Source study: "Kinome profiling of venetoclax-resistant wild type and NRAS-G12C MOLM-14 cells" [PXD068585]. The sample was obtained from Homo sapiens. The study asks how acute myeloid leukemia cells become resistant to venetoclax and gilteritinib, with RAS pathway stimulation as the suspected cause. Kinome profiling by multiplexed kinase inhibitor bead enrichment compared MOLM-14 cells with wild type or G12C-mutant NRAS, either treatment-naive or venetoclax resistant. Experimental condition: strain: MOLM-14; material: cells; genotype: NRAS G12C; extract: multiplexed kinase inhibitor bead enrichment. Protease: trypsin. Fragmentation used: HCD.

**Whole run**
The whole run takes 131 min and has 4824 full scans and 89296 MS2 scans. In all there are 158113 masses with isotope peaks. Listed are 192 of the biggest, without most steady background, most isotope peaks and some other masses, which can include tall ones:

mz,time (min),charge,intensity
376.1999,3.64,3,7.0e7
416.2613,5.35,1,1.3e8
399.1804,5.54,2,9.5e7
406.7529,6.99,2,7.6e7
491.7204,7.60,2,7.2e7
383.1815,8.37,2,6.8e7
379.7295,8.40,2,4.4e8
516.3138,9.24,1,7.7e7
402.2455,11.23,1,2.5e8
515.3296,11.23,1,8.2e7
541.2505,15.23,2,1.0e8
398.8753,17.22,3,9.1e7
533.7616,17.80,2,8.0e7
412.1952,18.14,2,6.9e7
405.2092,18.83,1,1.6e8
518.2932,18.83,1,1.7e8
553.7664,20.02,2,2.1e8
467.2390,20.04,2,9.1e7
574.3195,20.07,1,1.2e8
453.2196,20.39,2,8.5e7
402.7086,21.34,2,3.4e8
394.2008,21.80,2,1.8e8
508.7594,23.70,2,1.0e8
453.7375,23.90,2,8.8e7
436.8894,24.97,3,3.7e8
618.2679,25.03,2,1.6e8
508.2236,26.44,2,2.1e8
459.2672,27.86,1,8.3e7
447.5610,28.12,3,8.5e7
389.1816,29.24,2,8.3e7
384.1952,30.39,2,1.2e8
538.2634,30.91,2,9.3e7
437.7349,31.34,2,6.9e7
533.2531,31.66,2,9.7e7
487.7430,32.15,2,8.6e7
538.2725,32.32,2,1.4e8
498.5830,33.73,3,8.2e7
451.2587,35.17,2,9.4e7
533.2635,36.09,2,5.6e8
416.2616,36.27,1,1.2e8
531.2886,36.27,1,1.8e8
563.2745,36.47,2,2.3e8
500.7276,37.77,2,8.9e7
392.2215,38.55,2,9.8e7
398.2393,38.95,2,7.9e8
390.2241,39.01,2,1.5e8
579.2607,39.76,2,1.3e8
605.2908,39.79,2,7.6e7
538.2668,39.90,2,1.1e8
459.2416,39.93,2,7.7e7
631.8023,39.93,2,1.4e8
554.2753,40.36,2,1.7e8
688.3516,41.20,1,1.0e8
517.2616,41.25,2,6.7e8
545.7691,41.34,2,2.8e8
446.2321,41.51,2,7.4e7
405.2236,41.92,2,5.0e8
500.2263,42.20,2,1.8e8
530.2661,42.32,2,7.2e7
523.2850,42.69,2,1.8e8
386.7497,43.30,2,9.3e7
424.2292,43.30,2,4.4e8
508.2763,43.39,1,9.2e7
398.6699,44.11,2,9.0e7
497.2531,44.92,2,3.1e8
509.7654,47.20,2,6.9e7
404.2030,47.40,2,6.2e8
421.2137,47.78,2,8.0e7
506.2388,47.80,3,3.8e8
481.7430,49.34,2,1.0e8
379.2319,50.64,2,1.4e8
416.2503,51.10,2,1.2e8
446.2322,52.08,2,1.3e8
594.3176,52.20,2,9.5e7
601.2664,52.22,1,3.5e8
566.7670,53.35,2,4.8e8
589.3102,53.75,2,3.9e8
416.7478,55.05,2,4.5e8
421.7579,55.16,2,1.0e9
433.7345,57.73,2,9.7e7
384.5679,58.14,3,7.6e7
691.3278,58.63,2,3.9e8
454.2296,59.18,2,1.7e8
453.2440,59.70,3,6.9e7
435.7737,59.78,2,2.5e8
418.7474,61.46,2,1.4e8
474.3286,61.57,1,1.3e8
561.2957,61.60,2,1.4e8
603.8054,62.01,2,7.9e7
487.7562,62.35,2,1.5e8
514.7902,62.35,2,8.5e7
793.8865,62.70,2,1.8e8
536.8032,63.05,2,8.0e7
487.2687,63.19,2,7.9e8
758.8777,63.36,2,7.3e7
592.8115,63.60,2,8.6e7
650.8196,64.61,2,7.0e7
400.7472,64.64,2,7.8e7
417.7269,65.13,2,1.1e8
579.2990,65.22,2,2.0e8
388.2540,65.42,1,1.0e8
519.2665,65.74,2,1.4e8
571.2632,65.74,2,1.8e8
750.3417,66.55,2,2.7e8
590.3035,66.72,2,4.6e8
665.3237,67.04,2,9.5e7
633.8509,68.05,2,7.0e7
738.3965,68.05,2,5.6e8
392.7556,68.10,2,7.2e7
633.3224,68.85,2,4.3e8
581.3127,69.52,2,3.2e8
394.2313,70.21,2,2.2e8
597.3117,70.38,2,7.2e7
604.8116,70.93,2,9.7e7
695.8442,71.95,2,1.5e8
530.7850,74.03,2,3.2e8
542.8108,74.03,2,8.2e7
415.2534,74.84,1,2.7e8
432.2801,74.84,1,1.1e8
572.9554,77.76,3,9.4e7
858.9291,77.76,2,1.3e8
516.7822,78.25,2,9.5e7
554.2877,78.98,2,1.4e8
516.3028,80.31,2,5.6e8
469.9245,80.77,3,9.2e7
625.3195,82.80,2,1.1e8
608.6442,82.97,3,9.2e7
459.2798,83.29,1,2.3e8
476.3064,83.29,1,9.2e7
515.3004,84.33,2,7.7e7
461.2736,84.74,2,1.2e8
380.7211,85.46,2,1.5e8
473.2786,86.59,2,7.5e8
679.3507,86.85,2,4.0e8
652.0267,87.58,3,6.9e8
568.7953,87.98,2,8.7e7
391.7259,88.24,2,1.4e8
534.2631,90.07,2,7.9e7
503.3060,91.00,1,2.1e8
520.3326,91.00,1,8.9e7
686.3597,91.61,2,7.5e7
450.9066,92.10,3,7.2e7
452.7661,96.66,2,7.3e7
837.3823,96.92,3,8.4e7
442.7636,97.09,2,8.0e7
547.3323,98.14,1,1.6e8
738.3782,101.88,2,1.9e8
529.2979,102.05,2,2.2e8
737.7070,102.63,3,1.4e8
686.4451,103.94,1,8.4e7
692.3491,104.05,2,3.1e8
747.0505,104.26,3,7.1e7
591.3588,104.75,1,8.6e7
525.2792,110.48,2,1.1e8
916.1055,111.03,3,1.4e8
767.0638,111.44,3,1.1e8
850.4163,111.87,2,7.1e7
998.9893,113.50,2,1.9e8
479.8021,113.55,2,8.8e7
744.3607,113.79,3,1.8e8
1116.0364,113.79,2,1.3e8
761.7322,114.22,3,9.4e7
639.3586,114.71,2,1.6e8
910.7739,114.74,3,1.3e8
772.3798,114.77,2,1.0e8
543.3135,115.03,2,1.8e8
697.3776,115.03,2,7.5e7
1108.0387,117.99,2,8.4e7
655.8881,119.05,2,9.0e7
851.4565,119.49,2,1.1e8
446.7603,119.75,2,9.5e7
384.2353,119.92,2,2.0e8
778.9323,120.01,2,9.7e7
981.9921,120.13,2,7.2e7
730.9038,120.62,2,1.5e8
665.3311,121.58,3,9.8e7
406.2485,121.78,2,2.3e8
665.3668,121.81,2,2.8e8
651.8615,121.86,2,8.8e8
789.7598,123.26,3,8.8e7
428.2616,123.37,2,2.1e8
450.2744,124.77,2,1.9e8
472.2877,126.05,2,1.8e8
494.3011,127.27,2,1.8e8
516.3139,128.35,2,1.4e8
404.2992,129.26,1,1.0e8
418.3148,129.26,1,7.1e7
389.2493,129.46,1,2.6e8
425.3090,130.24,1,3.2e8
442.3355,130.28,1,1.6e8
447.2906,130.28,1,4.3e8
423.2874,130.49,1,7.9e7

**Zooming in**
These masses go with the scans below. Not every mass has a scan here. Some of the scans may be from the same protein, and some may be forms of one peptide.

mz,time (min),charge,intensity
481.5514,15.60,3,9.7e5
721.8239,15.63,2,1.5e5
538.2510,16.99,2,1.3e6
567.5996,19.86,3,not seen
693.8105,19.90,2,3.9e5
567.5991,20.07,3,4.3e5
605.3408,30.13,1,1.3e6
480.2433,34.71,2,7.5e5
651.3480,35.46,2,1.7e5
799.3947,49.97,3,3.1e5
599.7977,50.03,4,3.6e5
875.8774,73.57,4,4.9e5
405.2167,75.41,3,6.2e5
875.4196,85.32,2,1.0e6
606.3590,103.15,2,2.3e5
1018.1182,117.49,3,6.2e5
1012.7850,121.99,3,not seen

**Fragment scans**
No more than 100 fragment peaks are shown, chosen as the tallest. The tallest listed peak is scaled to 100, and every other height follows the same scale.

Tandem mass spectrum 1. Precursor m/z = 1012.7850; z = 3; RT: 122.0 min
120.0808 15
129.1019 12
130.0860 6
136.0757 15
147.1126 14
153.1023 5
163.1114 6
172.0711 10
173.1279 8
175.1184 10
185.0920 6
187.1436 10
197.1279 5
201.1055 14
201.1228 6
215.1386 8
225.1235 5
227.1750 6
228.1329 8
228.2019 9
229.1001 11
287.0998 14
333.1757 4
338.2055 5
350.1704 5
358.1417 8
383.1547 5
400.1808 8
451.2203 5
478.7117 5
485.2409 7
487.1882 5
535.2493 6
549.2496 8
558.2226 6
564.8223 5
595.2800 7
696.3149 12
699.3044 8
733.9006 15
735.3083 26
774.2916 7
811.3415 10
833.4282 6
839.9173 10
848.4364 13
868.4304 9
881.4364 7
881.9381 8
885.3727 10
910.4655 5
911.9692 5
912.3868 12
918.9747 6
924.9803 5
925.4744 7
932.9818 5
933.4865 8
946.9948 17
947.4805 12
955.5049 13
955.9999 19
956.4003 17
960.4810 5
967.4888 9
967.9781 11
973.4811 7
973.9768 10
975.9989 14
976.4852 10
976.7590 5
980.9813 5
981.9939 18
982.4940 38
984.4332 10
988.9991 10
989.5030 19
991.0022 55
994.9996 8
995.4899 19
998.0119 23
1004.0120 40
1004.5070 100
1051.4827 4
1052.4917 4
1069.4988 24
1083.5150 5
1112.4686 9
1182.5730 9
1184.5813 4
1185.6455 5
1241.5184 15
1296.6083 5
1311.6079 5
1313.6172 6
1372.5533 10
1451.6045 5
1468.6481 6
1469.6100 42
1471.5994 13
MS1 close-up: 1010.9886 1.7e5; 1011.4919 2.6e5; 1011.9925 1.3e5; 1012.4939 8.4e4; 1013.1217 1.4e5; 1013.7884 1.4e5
Suggested sequence: VPNDC[+57.0215]LGEALINGDVPMEEATDFSEADK, probability 0.99
Source protein: Serine/threonine-protein kinase D2 (PRKD2, Q9BZL6)
Fragment annotation: immonium F (120.08), y1-H2O+ (129.10), y1-NH3+ (130.09), y1+ (147.11), b2+ (197.13), NGD internal (287.10), y3+ (333.18), PME internal (358.14), INGD internal (400.18), y5+ (549.25), PMEEA internal (558.22), y6+ (696.31), b6+ (699.30), y13++ (735.31), y7+ (811.34), b8+ (885.37), y8+ (912.39), b9+ (956.40), y18++ (984.43), b10-H2O+ (1051.48), b10-NH3+ (1052.49), b10+ (1069.50), y10+ (1112.47), b11+ (1182.57), y11+ (1241.52), b12+ (1296.61), y12+ (1372.55), y13-H2O+ (1451.60), b14+ (1468.65), y13+ (1469.61)

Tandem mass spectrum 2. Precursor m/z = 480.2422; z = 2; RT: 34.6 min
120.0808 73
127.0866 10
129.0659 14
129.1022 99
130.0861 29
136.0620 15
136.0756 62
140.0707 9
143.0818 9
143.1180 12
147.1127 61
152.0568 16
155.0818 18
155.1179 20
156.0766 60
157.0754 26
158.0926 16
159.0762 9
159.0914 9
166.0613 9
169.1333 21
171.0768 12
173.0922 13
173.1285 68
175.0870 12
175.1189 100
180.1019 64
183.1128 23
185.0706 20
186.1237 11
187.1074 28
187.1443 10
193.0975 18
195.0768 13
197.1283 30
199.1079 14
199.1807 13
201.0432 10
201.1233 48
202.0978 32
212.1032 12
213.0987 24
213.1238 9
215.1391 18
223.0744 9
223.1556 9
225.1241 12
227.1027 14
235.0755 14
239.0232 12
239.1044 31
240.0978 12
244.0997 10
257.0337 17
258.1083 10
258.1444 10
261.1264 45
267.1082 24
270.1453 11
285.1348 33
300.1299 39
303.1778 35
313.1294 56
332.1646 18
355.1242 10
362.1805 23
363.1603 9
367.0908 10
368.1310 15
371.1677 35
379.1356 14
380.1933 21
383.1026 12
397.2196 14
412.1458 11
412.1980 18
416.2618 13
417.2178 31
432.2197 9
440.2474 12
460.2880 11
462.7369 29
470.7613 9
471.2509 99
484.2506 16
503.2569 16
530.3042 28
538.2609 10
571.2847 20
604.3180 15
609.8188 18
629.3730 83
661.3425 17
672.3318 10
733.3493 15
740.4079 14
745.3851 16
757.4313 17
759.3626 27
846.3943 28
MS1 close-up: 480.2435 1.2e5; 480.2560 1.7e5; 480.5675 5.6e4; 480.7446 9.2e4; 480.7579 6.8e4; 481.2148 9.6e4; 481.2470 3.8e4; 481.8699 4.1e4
Suggested sequence: LSSTSLASGH, probability 0.99
Source protein: Serine/threonine-protein kinase D2 (PRKD2, Q9BZL6)
Fragment annotation: y1+ (156.08), a2+ (173.13), b2-H2O+ (183.11), b2+ (201.12), y2+ (213.10), b3-H2O+ (270.15), y3+ (300.13), y4+ (371.17), y5+ (484.25), y6+ (571.28), y7+ (672.33), y8+ (759.36), y9+ (846.39)

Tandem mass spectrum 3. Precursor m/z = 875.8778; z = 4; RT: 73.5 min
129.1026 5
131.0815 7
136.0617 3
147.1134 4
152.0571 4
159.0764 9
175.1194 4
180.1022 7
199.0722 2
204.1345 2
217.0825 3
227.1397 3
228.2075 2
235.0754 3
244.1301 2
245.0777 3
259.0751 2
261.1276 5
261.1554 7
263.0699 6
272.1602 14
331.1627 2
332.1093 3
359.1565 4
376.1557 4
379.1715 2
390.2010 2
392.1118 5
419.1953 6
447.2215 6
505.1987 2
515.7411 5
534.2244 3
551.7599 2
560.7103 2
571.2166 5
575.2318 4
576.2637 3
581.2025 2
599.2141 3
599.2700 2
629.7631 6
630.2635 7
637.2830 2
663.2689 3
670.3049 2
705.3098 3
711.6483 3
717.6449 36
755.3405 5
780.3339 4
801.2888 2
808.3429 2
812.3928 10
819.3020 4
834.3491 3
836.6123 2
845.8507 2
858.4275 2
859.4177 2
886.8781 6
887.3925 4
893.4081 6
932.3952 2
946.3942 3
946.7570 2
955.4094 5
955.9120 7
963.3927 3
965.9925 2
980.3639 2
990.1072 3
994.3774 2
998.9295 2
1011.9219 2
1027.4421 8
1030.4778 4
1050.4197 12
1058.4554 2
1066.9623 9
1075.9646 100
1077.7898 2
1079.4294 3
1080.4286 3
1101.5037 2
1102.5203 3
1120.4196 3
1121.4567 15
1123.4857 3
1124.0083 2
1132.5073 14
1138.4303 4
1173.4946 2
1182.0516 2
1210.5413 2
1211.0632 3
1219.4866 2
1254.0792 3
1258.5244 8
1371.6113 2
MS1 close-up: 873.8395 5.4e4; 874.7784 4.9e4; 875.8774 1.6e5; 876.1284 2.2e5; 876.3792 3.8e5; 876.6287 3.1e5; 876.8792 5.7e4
Suggested sequence: SALM[+15.9949]DESEDSGVIPGSHSENALHASEEEEGEGGK, probability 0.99
Source protein: Serine/threonine-protein kinase D2 (PRKD2, Q9BZL6)
Fragment annotation: y1-H2O+ (129.10), y3++ (131.08), y1+ (147.11), b2+ (159.08), ES-H2O internal (199.07), y2+ (204.13), ES internal (217.08), M[+15.9949]D-CO internal (235.08), y3-NH3+ (244.13), DE internal (245.08), LM[+15.9949] internal (261.13), y3+ (261.16), M[+15.9949]D internal (263.07), b3+ (272.16), DES internal (332.11), DSGV internal (359.16), LM[+15.9949]D internal (376.16), PGSH internal (379.17), y4+ (390.20), M[+15.9949]DE internal (392.11), b4+ (419.20), y5+ (447.22), LM[+15.9949]DE internal (505.20), b5+ (534.22), y6+ (576.26), b6-CH4SO+ (599.27), y12++ (629.76), y12++ isotope (630.26), y18+++ (637.28), b6+ (663.27), y7+ (705.31), y21+++ (717.64), y22+++ (755.34), y8+ (834.35), y17++ (886.88), y18-H2O++ (946.39), y28+++ (946.76), y18++ (955.41), y18++ isotope (955.91), y9+ (963.39), b9+ (994.38), y19++ (998.93), y20++ (1027.44), y10+ (1050.42), y21-H2O++ (1066.96), y21++ (1075.96), b11-H2O+ (1120.42), y11+ (1121.46), y22-H2O++ (1123.49), y22-NH3++ (1124.01), y22++ (1132.51), b11+ (1138.43), b12-CH4SO+ (1173.49), y23++ (1182.05), y24++ (1210.54), b12-H2O+ (1219.49), y25++ (1254.08), y12+ (1258.52), y13+ (1371.61)

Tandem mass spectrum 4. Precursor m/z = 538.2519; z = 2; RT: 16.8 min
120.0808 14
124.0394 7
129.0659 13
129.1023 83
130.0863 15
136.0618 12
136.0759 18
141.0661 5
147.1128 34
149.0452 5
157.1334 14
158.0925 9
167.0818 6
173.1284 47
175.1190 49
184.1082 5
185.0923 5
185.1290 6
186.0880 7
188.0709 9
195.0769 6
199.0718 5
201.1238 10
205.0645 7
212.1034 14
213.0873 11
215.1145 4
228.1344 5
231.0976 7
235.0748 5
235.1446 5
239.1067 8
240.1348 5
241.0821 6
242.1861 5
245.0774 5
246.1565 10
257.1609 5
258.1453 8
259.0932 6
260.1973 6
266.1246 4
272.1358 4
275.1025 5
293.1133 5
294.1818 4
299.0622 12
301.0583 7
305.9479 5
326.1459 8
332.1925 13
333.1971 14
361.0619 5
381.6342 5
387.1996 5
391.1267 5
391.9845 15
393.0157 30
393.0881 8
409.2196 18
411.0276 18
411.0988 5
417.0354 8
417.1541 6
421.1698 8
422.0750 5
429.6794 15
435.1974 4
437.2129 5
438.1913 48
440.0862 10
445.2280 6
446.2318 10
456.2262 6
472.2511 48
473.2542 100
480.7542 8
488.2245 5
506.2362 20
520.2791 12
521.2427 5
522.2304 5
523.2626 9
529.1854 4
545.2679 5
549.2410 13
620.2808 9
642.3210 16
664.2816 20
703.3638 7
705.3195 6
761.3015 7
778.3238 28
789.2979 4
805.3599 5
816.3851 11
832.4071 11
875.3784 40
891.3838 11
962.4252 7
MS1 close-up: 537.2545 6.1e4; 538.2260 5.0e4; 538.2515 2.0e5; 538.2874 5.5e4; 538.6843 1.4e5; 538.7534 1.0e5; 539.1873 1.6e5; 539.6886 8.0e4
Suggested sequence: SIPNNC[+57.0215]SGAR, probability 0.99
Source protein: Serine/threonine-protein kinase D2 (PRKD2, Q9BZL6)
Fragment annotation: y1-NH3+ (158.09), a2+ (173.13), y1+ (175.12), b2+ (201.12), y2+ (246.16), PNN internal (326.15), y8-NH3++ (429.68), y8++ (438.19), y6+ (664.28), y7-NH3+ (761.30), y7+ (778.32), y8+ (875.38)

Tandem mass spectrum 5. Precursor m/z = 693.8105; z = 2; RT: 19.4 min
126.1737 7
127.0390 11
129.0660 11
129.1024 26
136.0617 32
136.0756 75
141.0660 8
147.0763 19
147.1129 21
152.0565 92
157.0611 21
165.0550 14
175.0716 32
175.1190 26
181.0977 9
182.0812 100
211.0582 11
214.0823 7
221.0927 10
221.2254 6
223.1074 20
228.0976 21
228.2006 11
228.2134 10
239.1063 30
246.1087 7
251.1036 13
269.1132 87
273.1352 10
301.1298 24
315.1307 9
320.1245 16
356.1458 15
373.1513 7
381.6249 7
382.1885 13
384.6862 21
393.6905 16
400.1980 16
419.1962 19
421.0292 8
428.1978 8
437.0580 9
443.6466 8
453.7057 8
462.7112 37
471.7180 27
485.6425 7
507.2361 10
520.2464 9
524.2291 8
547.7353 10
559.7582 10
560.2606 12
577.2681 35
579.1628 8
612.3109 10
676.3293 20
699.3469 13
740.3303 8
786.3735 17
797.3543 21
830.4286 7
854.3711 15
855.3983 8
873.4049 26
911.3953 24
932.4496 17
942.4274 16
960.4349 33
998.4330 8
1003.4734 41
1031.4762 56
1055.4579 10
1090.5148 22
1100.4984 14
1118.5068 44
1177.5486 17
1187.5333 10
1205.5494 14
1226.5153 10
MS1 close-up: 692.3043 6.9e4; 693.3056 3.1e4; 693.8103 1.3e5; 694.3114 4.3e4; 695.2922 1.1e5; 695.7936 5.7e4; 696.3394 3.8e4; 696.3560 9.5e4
Suggested sequence: RPPSSSSSSSASSY, probability 0.99
Source protein: Serine/threonine-protein kinase D2 (PRKD2, Q9BZL6)
Fragment annotation: immonium Y (136.08), SS-CO internal (147.08), SS-H2O internal (157.06), SS internal (175.07), y1+ (182.08), SSA-H2O internal (228.10), SSA internal (246.11), y2-H2O+ (251.10), y2+ (269.11), y3+ (356.15), b8-H2O++ (384.69), b8++ (393.69), b9-H2O++ (428.20), b10-H2O++ (471.72), b11-H2O++ (507.24), b12++ (559.76), b12++ isotope (560.26), b6+ (612.31), b7+ (699.35), b8+ (786.37), b9-H2O+ (855.40), b9+ (873.40), a10+ (932.45), b10-H2O+ (942.43), b10+ (960.43), a11+ (1003.47), b11+ (1031.48), a12+ (1090.51), b12-H2O+ (1100.50), b12+ (1118.51), a13+ (1177.55), b13-H2O+ (1187.53), b13+ (1205.55)

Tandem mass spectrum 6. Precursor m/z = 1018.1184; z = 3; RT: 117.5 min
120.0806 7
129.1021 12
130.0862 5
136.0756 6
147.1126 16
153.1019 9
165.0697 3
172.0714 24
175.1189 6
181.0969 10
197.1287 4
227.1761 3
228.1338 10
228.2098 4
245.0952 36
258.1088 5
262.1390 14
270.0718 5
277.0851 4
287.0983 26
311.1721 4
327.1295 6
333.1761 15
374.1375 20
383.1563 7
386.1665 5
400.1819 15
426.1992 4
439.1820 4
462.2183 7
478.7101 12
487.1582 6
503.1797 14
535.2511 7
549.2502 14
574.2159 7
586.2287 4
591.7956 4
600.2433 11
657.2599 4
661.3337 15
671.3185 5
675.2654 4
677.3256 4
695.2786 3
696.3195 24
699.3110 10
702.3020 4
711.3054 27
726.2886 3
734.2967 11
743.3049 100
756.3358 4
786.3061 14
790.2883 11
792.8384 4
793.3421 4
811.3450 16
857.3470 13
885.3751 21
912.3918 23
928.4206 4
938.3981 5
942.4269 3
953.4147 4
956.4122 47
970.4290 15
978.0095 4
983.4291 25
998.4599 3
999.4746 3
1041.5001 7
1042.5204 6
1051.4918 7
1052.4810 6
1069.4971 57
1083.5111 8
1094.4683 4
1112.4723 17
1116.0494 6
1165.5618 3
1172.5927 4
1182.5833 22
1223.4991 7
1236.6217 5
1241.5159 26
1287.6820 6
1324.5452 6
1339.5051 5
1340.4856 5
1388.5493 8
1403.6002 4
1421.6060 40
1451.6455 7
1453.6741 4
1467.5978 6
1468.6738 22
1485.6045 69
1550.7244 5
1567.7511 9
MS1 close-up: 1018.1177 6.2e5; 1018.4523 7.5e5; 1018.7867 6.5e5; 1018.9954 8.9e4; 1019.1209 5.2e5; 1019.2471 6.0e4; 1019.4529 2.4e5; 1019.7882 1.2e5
Relative to scan 1, this peptide measures about 16.00 Da heavier. Recurring here: scan 1's y1+, y3+, y5+, y6+, y7+, y8+, y10+ and y11+. Moved by the same mass, divided by the ion's charge: that scan's y12+ to 1388.55, y13+ to 1485.60, y13++ to 743.30.
Suggested sequence: VPNDC[+57.0215]LGEALINGDVPM[+15.9949]EEATDFSEADK, probability 0.98
Source protein: Serine/threonine-protein kinase D2 (PRKD2, Q9BZL6)
Fragment annotation: immonium F (120.08), y1-H2O+ (129.10), y1-NH3+ (130.09), y1+ (147.11), NG internal (172.07), b2+ (197.13), LI internal (227.18), IN internal (228.13), PM[+15.9949] internal (245.10), GEA internal (258.11), y2+ (262.14), M[+15.9949]E internal (277.09), NGD internal (287.10), b3+ (311.17), PND internal (327.13), y3+ (333.18), PM[+15.9949]E internal (374.14), NGDV internal (386.17), INGD internal (400.18), b4+ (426.20), y4+ (462.22), PNDC[+57.0215] internal (487.16), PM[+15.9949]EE internal (503.18), y5+ (549.25), PM[+15.9949]EEA internal (574.22), b5+ (586.23), PNDC[+57.0215]L internal (600.24), a6+ (671.32), PM[+15.9949]EEAT internal (675.27), y6+ (696.32), b6+ (699.31), y13-CH4SO++ (711.31), y13-H2O++ (734.30), y13++ (743.30), b7+ (756.34), y14++ (792.84), y7-H2O+ (793.34), y7+ (811.35), b8+ (885.38), y8+ (912.39), a9+ (928.42), b9-H2O+ (938.40), b9+ (956.41), y9+ (983.43), a10+ (1041.50), b10-H2O+ (1051.49), b10+ (1069.50), y10-H2O+ (1094.47), y10+ (1112.47), b11-NH3+ (1165.56), b11+ (1182.58), y11-H2O+ (1223.50), y11+ (1241.52), y12-CH4SO+ (1324.55), y12+ (1388.55), y13-CH4SO+ (1421.61), b14-NH3+ (1451.65), y13-H2O+ (1467.60), b14+ (1468.67), y13+ (1485.60), b15-NH3+ (1550.72), b15+ (1567.75)

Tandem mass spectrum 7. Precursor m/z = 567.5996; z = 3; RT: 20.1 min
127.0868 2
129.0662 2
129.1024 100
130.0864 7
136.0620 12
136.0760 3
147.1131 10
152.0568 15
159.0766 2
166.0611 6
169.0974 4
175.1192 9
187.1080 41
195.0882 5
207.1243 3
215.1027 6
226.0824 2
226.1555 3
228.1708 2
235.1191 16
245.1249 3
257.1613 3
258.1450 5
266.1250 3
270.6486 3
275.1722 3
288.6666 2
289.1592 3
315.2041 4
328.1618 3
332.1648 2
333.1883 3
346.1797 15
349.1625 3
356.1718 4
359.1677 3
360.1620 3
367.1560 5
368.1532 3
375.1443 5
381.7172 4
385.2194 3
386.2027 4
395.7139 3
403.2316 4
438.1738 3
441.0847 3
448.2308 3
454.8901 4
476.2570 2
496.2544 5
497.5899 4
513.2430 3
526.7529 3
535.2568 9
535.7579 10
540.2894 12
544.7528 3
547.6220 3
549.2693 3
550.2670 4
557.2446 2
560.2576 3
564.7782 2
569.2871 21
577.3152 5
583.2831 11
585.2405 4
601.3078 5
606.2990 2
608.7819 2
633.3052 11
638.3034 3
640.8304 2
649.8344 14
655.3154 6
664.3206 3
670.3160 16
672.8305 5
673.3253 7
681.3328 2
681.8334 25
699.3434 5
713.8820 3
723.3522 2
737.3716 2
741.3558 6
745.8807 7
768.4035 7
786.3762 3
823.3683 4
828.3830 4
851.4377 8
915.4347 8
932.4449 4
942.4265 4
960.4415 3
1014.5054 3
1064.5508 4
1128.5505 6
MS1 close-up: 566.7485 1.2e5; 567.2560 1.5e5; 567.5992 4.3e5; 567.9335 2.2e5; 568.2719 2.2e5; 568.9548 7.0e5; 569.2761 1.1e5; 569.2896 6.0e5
Compared with scan 5, this peptide measures about 314.17 Da heavier. The peaks in common include scan 5's b7+, b8+ and b10+. Shifted by that mass: scan 5's y1+ to 496.25 (y4+ here), y2+ to 583.28 (y5+ here), y3+ to 670.32 (y6+ here).
Suggested sequence: RPPSSSSSSSASSYTGR, probability 0.90
Source protein: Serine/threonine-protein kinase D2 (PRKD2, Q9BZL6)
Fragment annotation: immonium Y (136.08), y1+ (175.12), y3+ (333.19), y4+ (496.25), y5+ (583.28), y6+ (670.32), b7-H2O+ (681.33), b7+ (699.34), y7+ (741.36), b8+ (786.38), y8+ (828.38), a10+ (932.44), b10-H2O+ (942.43), b10+ (960.44)

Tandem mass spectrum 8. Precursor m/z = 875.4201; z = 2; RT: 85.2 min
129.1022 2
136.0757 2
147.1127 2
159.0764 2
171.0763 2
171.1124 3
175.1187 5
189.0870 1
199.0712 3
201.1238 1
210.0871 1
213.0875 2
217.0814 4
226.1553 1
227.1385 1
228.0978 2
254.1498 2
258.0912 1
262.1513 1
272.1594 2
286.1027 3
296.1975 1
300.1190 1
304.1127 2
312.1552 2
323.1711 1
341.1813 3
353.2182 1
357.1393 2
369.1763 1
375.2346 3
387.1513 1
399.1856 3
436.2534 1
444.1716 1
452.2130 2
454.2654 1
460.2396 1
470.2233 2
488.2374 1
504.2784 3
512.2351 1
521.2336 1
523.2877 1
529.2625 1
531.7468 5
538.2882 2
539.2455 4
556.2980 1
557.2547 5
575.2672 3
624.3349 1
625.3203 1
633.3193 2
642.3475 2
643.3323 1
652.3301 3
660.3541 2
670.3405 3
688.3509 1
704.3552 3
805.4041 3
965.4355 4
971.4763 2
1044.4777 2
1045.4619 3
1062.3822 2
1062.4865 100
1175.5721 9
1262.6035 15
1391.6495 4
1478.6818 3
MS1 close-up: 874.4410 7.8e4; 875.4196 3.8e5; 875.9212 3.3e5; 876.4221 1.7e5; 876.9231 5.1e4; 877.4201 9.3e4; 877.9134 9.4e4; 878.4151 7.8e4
Suggested sequence: LGTSESLPC[+57.0215]TAEELSR, probability 0.99
Source protein: Serine/threonine-protein kinase D2 (PRKD2, Q9BZL6)
Fragment annotation: GT internal (159.08), TS-H2O internal (171.08), b2+ (171.11), y1+ (175.12), TS internal (189.09), SE-H2O internal (199.07), SL internal (201.12), SE internal (217.08), b3-H2O+ (254.15), PC[+57.0215] internal (258.09), y2+ (262.15), b3+ (272.16), SES-H2O internal (286.10), SES internal (304.11), b4-H2O+ (341.18), y3+ (375.23), a5+ (460.24), b5-H2O+ (470.22), b5+ (488.24), y4+ (504.28), y9++ (531.75), b6-H2O+ (557.25), b6+ (575.27), y5+ (633.32), a7+ (660.35), b7-H2O+ (670.34), b7+ (688.35), y6+ (704.36), y7+ (805.40), y8+ (965.44), y9-H2O+ (1044.48), y9-NH3+ (1045.46), y9+ (1062.49), y10+ (1175.57), y11+ (1262.60), y12+ (1391.65), y13+ (1478.68)

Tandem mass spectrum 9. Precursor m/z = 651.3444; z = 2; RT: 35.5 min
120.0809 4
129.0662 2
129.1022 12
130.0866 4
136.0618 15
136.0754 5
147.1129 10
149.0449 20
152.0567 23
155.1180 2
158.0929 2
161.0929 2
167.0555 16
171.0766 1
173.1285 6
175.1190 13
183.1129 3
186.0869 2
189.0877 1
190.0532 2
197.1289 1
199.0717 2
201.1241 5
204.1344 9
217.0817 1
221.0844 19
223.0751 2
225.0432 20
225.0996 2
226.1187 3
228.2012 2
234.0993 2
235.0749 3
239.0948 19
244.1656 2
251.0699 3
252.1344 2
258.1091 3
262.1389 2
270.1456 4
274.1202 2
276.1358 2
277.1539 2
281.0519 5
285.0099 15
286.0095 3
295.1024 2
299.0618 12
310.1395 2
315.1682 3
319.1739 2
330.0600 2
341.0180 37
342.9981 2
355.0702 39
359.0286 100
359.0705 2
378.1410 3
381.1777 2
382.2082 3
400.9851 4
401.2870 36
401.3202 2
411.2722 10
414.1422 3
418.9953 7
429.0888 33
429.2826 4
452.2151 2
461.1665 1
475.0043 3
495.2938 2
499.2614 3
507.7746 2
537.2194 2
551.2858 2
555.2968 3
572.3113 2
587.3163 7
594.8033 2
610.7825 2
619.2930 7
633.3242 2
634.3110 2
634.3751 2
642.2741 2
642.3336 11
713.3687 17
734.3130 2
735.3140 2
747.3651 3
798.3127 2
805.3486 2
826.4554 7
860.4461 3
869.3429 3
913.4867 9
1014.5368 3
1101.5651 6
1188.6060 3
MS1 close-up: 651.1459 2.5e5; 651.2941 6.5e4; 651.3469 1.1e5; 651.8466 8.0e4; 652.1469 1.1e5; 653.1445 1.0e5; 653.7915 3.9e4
Compared with scan 2, this peptide measures about 342.20 Da heavier. Shared peaks include that scan's b2+. Moved by the same mass: scan 2's y2+ to 555.30 (y5+ here), y3+ to 642.33 (y6+ here), y4+ to 713.37 (y7+ here), y5+ to 826.46 (y8+ here), y6+ to 913.49 (y9+ here).
Suggested sequence: LSSTSLASGHSVR, probability 0.90
Source protein: Serine/threonine-protein kinase D2 (PRKD2, Q9BZL6)
Fragment annotation: y1-NH3+ (158.09), a2+ (173.13), y1+ (175.12), b2-H2O+ (183.11), b2+ (201.12), b3-H2O+ (270.15), y10-NH3++ (499.26), y10++ (507.77), y11++ (551.29), y5+ (555.30), y12++ (594.80), y6+ (642.33), y7+ (713.37), y8+ (826.46), y9+ (913.49), y10+ (1014.54), y11+ (1101.57), y12+ (1188.61)

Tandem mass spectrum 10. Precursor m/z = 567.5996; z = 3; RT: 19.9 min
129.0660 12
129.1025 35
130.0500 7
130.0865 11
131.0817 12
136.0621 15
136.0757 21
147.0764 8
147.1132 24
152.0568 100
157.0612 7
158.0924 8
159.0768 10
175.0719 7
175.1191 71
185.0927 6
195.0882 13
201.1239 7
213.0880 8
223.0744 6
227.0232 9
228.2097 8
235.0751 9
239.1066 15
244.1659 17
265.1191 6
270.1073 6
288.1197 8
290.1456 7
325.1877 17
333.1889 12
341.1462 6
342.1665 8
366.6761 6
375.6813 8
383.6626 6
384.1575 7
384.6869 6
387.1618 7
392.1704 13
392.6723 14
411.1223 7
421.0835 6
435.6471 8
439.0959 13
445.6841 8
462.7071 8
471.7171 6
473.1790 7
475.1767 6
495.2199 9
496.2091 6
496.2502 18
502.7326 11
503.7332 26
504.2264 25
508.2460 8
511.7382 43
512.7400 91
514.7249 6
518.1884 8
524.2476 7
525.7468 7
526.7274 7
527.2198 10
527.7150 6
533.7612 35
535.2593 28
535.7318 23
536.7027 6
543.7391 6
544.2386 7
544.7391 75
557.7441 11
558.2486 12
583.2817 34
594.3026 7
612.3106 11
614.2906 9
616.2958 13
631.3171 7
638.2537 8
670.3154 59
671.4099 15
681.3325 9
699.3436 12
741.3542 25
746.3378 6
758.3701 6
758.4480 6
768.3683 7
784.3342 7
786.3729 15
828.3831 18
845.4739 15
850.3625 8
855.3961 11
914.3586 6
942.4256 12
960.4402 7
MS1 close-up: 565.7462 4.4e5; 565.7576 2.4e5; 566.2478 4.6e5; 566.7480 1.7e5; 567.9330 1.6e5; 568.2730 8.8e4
Same precursor as scan 7 and at about the same time. The peaks in common include scan 7's b10+, y1+, y3+, y4+, y5+, y6+, y7+ and y8+.
Suggested sequence: RPPSSSSSSSASSYTGR, probability 0.99
Source protein: Serine/threonine-protein kinase D2 (PRKD2, Q9BZL6)
Fragment annotation: immonium Y (136.08), y1-NH3+ (158.09), y1+ (175.12), y3+ (333.19), b8-H2O++ (384.69), b10-H2O++ (471.72), y4+ (496.25), y5+ (583.28), b6-H2O+ (594.30), b6+ (612.31), y6+ (670.32), b7-H2O+ (681.33), b7+ (699.34), y7+ (741.35), b8-H2O+ (768.37), b8+ (786.37), y8+ (828.38), b9-H2O+ (855.40), b10-H2O+ (942.43), b10+ (960.44)

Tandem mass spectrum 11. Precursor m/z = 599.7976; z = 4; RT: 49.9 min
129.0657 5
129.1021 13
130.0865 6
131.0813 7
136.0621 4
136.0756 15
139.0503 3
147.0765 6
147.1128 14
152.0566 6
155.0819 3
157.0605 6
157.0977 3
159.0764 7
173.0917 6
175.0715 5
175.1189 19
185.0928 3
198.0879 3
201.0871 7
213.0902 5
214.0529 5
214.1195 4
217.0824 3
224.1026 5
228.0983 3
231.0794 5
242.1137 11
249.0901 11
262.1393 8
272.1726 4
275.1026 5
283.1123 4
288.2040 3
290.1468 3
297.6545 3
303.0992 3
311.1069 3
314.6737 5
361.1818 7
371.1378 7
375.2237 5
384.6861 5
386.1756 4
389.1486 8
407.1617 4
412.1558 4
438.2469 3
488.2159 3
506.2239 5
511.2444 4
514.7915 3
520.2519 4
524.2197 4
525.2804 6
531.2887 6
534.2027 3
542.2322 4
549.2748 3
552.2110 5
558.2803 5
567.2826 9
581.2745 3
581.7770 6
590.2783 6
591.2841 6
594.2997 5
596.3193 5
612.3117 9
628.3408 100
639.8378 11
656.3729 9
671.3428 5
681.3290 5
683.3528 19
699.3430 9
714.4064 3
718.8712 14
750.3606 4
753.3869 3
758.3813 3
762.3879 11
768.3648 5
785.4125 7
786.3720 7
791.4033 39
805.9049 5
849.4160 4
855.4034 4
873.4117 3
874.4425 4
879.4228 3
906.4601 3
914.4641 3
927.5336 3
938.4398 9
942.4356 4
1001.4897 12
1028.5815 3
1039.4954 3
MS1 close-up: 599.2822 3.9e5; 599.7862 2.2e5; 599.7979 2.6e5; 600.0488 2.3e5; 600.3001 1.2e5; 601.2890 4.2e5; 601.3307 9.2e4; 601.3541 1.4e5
Against scan 7, this peptide measures about 695.38 Da heavier. Recurring here: scan 7's b7+ and b8+. Moved by the same mass: that scan's y3+ to 1028.58 (y9+ here).
Suggested sequence: RPPSSSSSSSASSYTGRPIELDK, probability 0.99
Source protein: Serine/threonine-protein kinase D2 (PRKD2, Q9BZL6)
Fragment annotation: y1-H2O+ (129.10), y1-NH3+ (130.09), immonium Y (136.08), y1+ (147.11), y2+ (262.14), b6-H2O++ (297.65), y3+ (375.22), b8-H2O++ (384.69), b4+ (438.25), y9++ (514.79), b5+ (525.28), b6-H2O+ (594.30), y10++ (596.32), b6+ (612.31), y11++ (639.84), a7+ (671.34), b7-H2O+ (681.33), y12++ (683.35), b7+ (699.34), y6+ (714.41), y13++ (718.87), y14-H2O++ (753.39), a8+ (758.38), y14++ (762.39), b8-H2O+ (768.36), b8+ (786.37), y15++ (805.90), y16++ (849.42), b9-H2O+ (855.40), b9+ (873.41), y8+ (927.53), b19-NH3++ (938.44), b10-H2O+ (942.44), y9+ (1028.58)

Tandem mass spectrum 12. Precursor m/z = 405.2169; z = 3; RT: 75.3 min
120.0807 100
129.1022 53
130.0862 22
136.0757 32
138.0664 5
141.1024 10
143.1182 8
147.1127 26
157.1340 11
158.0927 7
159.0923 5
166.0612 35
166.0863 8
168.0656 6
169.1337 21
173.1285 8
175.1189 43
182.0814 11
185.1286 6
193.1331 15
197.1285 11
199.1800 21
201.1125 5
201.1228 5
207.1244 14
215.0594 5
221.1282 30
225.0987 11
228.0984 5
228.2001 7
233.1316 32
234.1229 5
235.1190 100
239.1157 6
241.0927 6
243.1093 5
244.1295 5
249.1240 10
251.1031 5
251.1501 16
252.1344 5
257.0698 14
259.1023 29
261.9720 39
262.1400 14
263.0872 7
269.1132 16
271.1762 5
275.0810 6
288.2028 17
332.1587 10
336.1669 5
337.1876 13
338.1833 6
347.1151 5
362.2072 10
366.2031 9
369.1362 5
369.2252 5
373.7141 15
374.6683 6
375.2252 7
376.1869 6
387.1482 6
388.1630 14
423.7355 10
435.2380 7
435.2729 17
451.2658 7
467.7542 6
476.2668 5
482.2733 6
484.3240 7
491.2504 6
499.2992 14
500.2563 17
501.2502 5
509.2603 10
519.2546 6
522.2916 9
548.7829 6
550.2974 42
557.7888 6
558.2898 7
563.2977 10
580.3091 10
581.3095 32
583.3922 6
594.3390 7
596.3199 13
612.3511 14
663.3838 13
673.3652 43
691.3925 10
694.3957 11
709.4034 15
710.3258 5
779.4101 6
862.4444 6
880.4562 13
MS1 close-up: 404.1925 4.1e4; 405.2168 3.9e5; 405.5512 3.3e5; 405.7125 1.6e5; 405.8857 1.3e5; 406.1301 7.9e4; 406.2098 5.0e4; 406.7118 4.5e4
Suggested sequence: VPHTFLIHSY, probability 0.95
Source protein: Serine/threonine-protein kinase D2 (PRKD2, Q9BZL6)
Fragment annotation: immonium F (120.08), immonium Y (136.08), a2+ (169.13), y1+ (182.08), b2+ (197.13), y2-H2O+ (251.10), y2+ (269.11), PHT internal (336.17), IHS internal (338.18), TFL internal (362.21), y3-H2O+ (388.16), b4+ (435.24), LIHS internal (451.27), y8-H2O++ (500.26), y4-H2O+ (501.25), y8++ (509.26), y4+ (519.25), y9-H2O++ (548.78), y9++ (557.79), y9++ isotope (558.29), PHTFL internal (596.32), PHTFLI internal (709.40), y6+ (779.41), y7-H2O+ (862.44), y7+ (880.46)

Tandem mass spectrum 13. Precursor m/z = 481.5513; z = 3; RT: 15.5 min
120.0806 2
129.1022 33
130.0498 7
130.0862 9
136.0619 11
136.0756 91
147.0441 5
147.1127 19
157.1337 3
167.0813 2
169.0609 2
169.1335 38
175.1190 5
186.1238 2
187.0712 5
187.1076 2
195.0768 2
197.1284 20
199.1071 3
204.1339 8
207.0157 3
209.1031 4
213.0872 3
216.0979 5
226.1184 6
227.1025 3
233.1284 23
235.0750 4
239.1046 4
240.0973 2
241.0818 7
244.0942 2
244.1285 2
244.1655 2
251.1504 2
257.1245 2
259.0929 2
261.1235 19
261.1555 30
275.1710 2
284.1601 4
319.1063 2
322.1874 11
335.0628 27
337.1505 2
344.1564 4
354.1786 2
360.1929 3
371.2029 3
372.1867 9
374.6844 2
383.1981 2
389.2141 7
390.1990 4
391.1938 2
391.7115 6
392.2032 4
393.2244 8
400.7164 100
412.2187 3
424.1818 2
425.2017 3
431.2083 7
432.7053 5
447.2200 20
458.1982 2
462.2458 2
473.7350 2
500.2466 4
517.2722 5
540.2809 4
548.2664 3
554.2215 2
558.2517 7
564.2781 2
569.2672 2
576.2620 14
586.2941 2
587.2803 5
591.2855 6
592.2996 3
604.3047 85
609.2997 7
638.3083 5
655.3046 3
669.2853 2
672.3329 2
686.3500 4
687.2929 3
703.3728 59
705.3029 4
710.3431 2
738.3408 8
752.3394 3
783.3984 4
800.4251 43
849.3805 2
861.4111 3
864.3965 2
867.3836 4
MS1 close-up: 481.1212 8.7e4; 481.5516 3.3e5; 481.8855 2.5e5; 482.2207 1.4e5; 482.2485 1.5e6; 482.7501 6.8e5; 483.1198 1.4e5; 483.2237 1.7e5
Compared with scan 3, this peptide measures about 2057.85 Da lighter. Shared peaks include scan 3's y1+, y2+, y3+, y4+, y5+, y6+ and y7+.
Suggested sequence: ALHASEEEEGEGGK, probability 0.99
Source protein: Serine/threonine-protein kinase D2 (PRKD2, Q9BZL6)
Fragment annotation: y1-H2O+ (129.10), y1-NH3+ (130.09), y1+ (147.11), a2+ (157.13), y2-H2O+ (186.12), y2-NH3+ (187.11), y2+ (204.13), y3-NH3+ (244.13), y3+ (261.16), b3+ (322.19), y4-H2O+ (372.19), y4+ (390.20), b4+ (393.22), y5+ (447.22), b5-H2O+ (462.25), y6-H2O+ (558.25), y6+ (576.26), b6-H2O+ (591.29), b6+ (609.30), y7-H2O+ (687.29), y7+ (705.30), a7+ (710.34), b7+ (738.34), b8-H2O+ (849.38), b8+ (867.38)

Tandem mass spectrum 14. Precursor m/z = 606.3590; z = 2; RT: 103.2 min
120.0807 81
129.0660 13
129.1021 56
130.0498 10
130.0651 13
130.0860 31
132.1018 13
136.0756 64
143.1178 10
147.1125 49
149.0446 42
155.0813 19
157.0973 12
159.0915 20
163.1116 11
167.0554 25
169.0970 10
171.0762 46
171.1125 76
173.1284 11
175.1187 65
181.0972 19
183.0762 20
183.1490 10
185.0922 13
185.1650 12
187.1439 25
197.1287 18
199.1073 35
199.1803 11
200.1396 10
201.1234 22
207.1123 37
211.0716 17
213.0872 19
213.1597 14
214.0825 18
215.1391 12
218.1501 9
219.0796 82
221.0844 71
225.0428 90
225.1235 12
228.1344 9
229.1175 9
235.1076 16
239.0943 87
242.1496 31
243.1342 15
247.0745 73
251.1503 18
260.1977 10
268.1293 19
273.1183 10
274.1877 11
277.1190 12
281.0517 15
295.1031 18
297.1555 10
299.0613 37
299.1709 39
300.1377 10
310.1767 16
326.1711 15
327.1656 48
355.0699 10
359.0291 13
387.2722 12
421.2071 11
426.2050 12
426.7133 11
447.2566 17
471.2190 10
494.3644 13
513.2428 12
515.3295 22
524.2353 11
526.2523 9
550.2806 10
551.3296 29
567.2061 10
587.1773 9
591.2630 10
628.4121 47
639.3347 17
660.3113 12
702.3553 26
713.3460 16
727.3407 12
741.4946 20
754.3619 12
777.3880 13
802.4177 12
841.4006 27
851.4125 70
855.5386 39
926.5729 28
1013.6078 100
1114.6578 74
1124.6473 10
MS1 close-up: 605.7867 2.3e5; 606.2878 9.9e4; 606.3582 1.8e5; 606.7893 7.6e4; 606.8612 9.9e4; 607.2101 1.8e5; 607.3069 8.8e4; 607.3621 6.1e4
Suggested sequence: PTSANLLQLVR, probability 0.99
Source protein: Serine/threonine-protein kinase D2 (PRKD2, Q9BZL6)
Fragment annotation: a2+ (171.11), y1+ (175.12), b2-H2O+ (181.10), b2+ (199.11), b3-H2O+ (268.13), SAN internal (273.12), y2+ (274.19), ANL internal (299.17), y3+ (387.27), b5+ (471.22), y4+ (515.33), y5+ (628.41), y6+ (741.49), y7+ (855.54), y8+ (926.57), y9+ (1013.61), y10+ (1114.66)

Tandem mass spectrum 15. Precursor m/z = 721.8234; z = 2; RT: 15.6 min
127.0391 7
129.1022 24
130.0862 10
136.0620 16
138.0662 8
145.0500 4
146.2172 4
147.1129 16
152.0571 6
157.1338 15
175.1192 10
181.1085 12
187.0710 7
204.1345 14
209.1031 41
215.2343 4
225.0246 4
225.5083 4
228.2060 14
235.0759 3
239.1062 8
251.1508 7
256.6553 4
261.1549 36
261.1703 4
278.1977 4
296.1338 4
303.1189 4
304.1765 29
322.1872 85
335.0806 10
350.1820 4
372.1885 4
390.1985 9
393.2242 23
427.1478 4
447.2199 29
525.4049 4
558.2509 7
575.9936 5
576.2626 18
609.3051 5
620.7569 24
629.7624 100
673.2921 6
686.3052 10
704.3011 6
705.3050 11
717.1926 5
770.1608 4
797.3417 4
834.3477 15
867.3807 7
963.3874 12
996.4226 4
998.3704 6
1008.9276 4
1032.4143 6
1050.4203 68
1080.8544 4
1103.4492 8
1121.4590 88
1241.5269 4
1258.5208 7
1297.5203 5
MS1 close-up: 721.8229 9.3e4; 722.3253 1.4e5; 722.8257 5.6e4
Same neutral mass as scan 13, at another charge and at about the same time. Recurring here: that scan's b8+, y1+, y2+, y3+, y4+, y5+, y6+ and y7+.
Suggested sequence: ALHASEEEEGEGGK, probability 0.99
Source protein: Serine/threonine-protein kinase D2 (PRKD2, Q9BZL6)
Fragment annotation: y1-H2O+ (129.10), y1-NH3+ (130.09), y1+ (147.11), a2+ (157.13), HA-CO internal (181.11), EG internal (187.07), y2+ (204.13), HA internal (209.10), LH internal (251.15), y3+ (261.15), HAS internal (296.13), b3-H2O+ (304.18), b3+ (322.19), y4-H2O+ (372.19), y4+ (390.20), b4+ (393.22), y5+ (447.22), y6-H2O+ (558.25), y6+ (576.26), b6+ (609.31), y12-H2O++ (620.76), y12++ (629.76), y13++ (686.31), y7+ (705.31), y8+ (834.35), b8+ (867.38), y9+ (963.39), b9+ (996.42), y10-H2O+ (1032.41), y10+ (1050.42), y11-H2O+ (1103.45), y11+ (1121.46), y12+ (1258.52)

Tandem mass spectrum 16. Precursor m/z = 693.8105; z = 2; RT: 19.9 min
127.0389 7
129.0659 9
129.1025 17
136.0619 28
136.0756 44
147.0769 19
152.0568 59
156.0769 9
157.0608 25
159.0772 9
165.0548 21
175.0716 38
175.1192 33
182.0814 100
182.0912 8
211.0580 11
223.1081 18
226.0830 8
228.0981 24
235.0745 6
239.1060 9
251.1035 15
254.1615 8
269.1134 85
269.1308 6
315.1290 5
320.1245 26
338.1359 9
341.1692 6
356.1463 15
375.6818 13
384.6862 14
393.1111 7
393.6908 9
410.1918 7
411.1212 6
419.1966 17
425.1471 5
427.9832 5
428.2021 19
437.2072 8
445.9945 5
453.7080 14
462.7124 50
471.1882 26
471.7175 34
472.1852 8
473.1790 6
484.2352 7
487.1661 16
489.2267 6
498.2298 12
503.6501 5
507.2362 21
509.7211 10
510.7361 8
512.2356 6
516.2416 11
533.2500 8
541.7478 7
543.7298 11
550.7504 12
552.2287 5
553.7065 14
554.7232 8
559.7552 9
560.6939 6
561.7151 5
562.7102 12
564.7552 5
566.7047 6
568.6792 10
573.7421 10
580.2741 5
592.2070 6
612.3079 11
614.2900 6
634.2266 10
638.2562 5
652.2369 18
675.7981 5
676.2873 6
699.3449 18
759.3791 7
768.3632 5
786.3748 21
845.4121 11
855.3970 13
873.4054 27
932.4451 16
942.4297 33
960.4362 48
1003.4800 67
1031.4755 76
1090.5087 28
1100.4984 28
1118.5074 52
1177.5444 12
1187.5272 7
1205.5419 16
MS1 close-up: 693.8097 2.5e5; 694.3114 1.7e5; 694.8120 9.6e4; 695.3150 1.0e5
Same precursor as scan 5. Recurring here: that scan's b10+, b11+, b12+, b12++, b13+, y1+, y2+ and y3+.
Suggested sequence: RPPSSSSSSSASSY, probability 0.99
Source protein: Serine/threonine-protein kinase D2 (PRKD2, Q9BZL6)
Fragment annotation: immonium Y (136.08), SS-CO internal (147.08), SS-H2O internal (157.06), SA internal (159.08), SS internal (175.07), y1+ (182.08), y2-H2O+ (251.10), b2+ (254.16), y2+ (269.11), y3-H2O+ (338.14), b7-H2O++ (341.17), y3+ (356.15), b8-H2O++ (384.69), b8++ (393.69), b9-H2O++ (428.20), b9++ (437.21), b10-H2O++ (471.72), b11-H2O++ (507.24), b11++ (516.24), b12-H2O++ (550.75), b12++ (559.76), b6+ (612.31), b7+ (699.34), b8-H2O+ (768.36), b8+ (786.37), a9+ (845.41), b9-H2O+ (855.40), b9+ (873.41), a10+ (932.45), b10-H2O+ (942.43), b10+ (960.44), a11+ (1003.48), b11+ (1031.48), a12+ (1090.51), b12-H2O+ (1100.50), b12+ (1118.51), a13+ (1177.54), b13-H2O+ (1187.53), b13+ (1205.54)

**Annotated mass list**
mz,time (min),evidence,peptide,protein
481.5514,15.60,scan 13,ALHASEEEEGEGGK,PRKD2
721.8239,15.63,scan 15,ALHASEEEEGEGGK,PRKD2
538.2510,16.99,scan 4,SIPNNC[+57.0215]SGAR,PRKD2
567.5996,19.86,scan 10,RPPSSSSSSSASSYTGR,PRKD2
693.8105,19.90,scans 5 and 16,RPPSSSSSSSASSY,PRKD2
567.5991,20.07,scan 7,RPPSSSSSSSASSYTGR,PRKD2
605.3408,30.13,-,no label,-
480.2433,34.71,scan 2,LSSTSLASGH,PRKD2
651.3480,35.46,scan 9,LSSTSLASGHSVR,PRKD2
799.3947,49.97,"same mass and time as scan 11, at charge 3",RPPSSSSSSSASSYTGRPIELDK,PRKD2
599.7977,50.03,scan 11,RPPSSSSSSSASSYTGRPIELDK,PRKD2
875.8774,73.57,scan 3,SALM[+15.9949]DESEDSGVIPGSHSENALHASEEEEGEGGK,PRKD2
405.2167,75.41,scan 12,VPHTFLIHSY,PRKD2
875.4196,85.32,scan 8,LGTSESLPC[+57.0215]TAEELSR,PRKD2
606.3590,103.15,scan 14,PTSANLLQLVR,PRKD2
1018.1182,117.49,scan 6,VPNDC[+57.0215]LGEALINGDVPM[+15.9949]EEATDFSEADK,PRKD2
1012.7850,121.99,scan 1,VPNDC[+57.0215]LGEALINGDVPMEEATDFSEADK,PRKD2

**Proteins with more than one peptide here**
- Scans 1, 2, 3, 4, 5, 6, 7, 8, 9, 10, 11, 12, 13, 14, 15 and 16: 12 peptides of Serine/threonine-protein kinase D2 (PRKD2, Q9BZL6). These scans cover residues 100-110, 183-192, 196-224, 233-255, 263-272 and 310-371 of its 878 residues.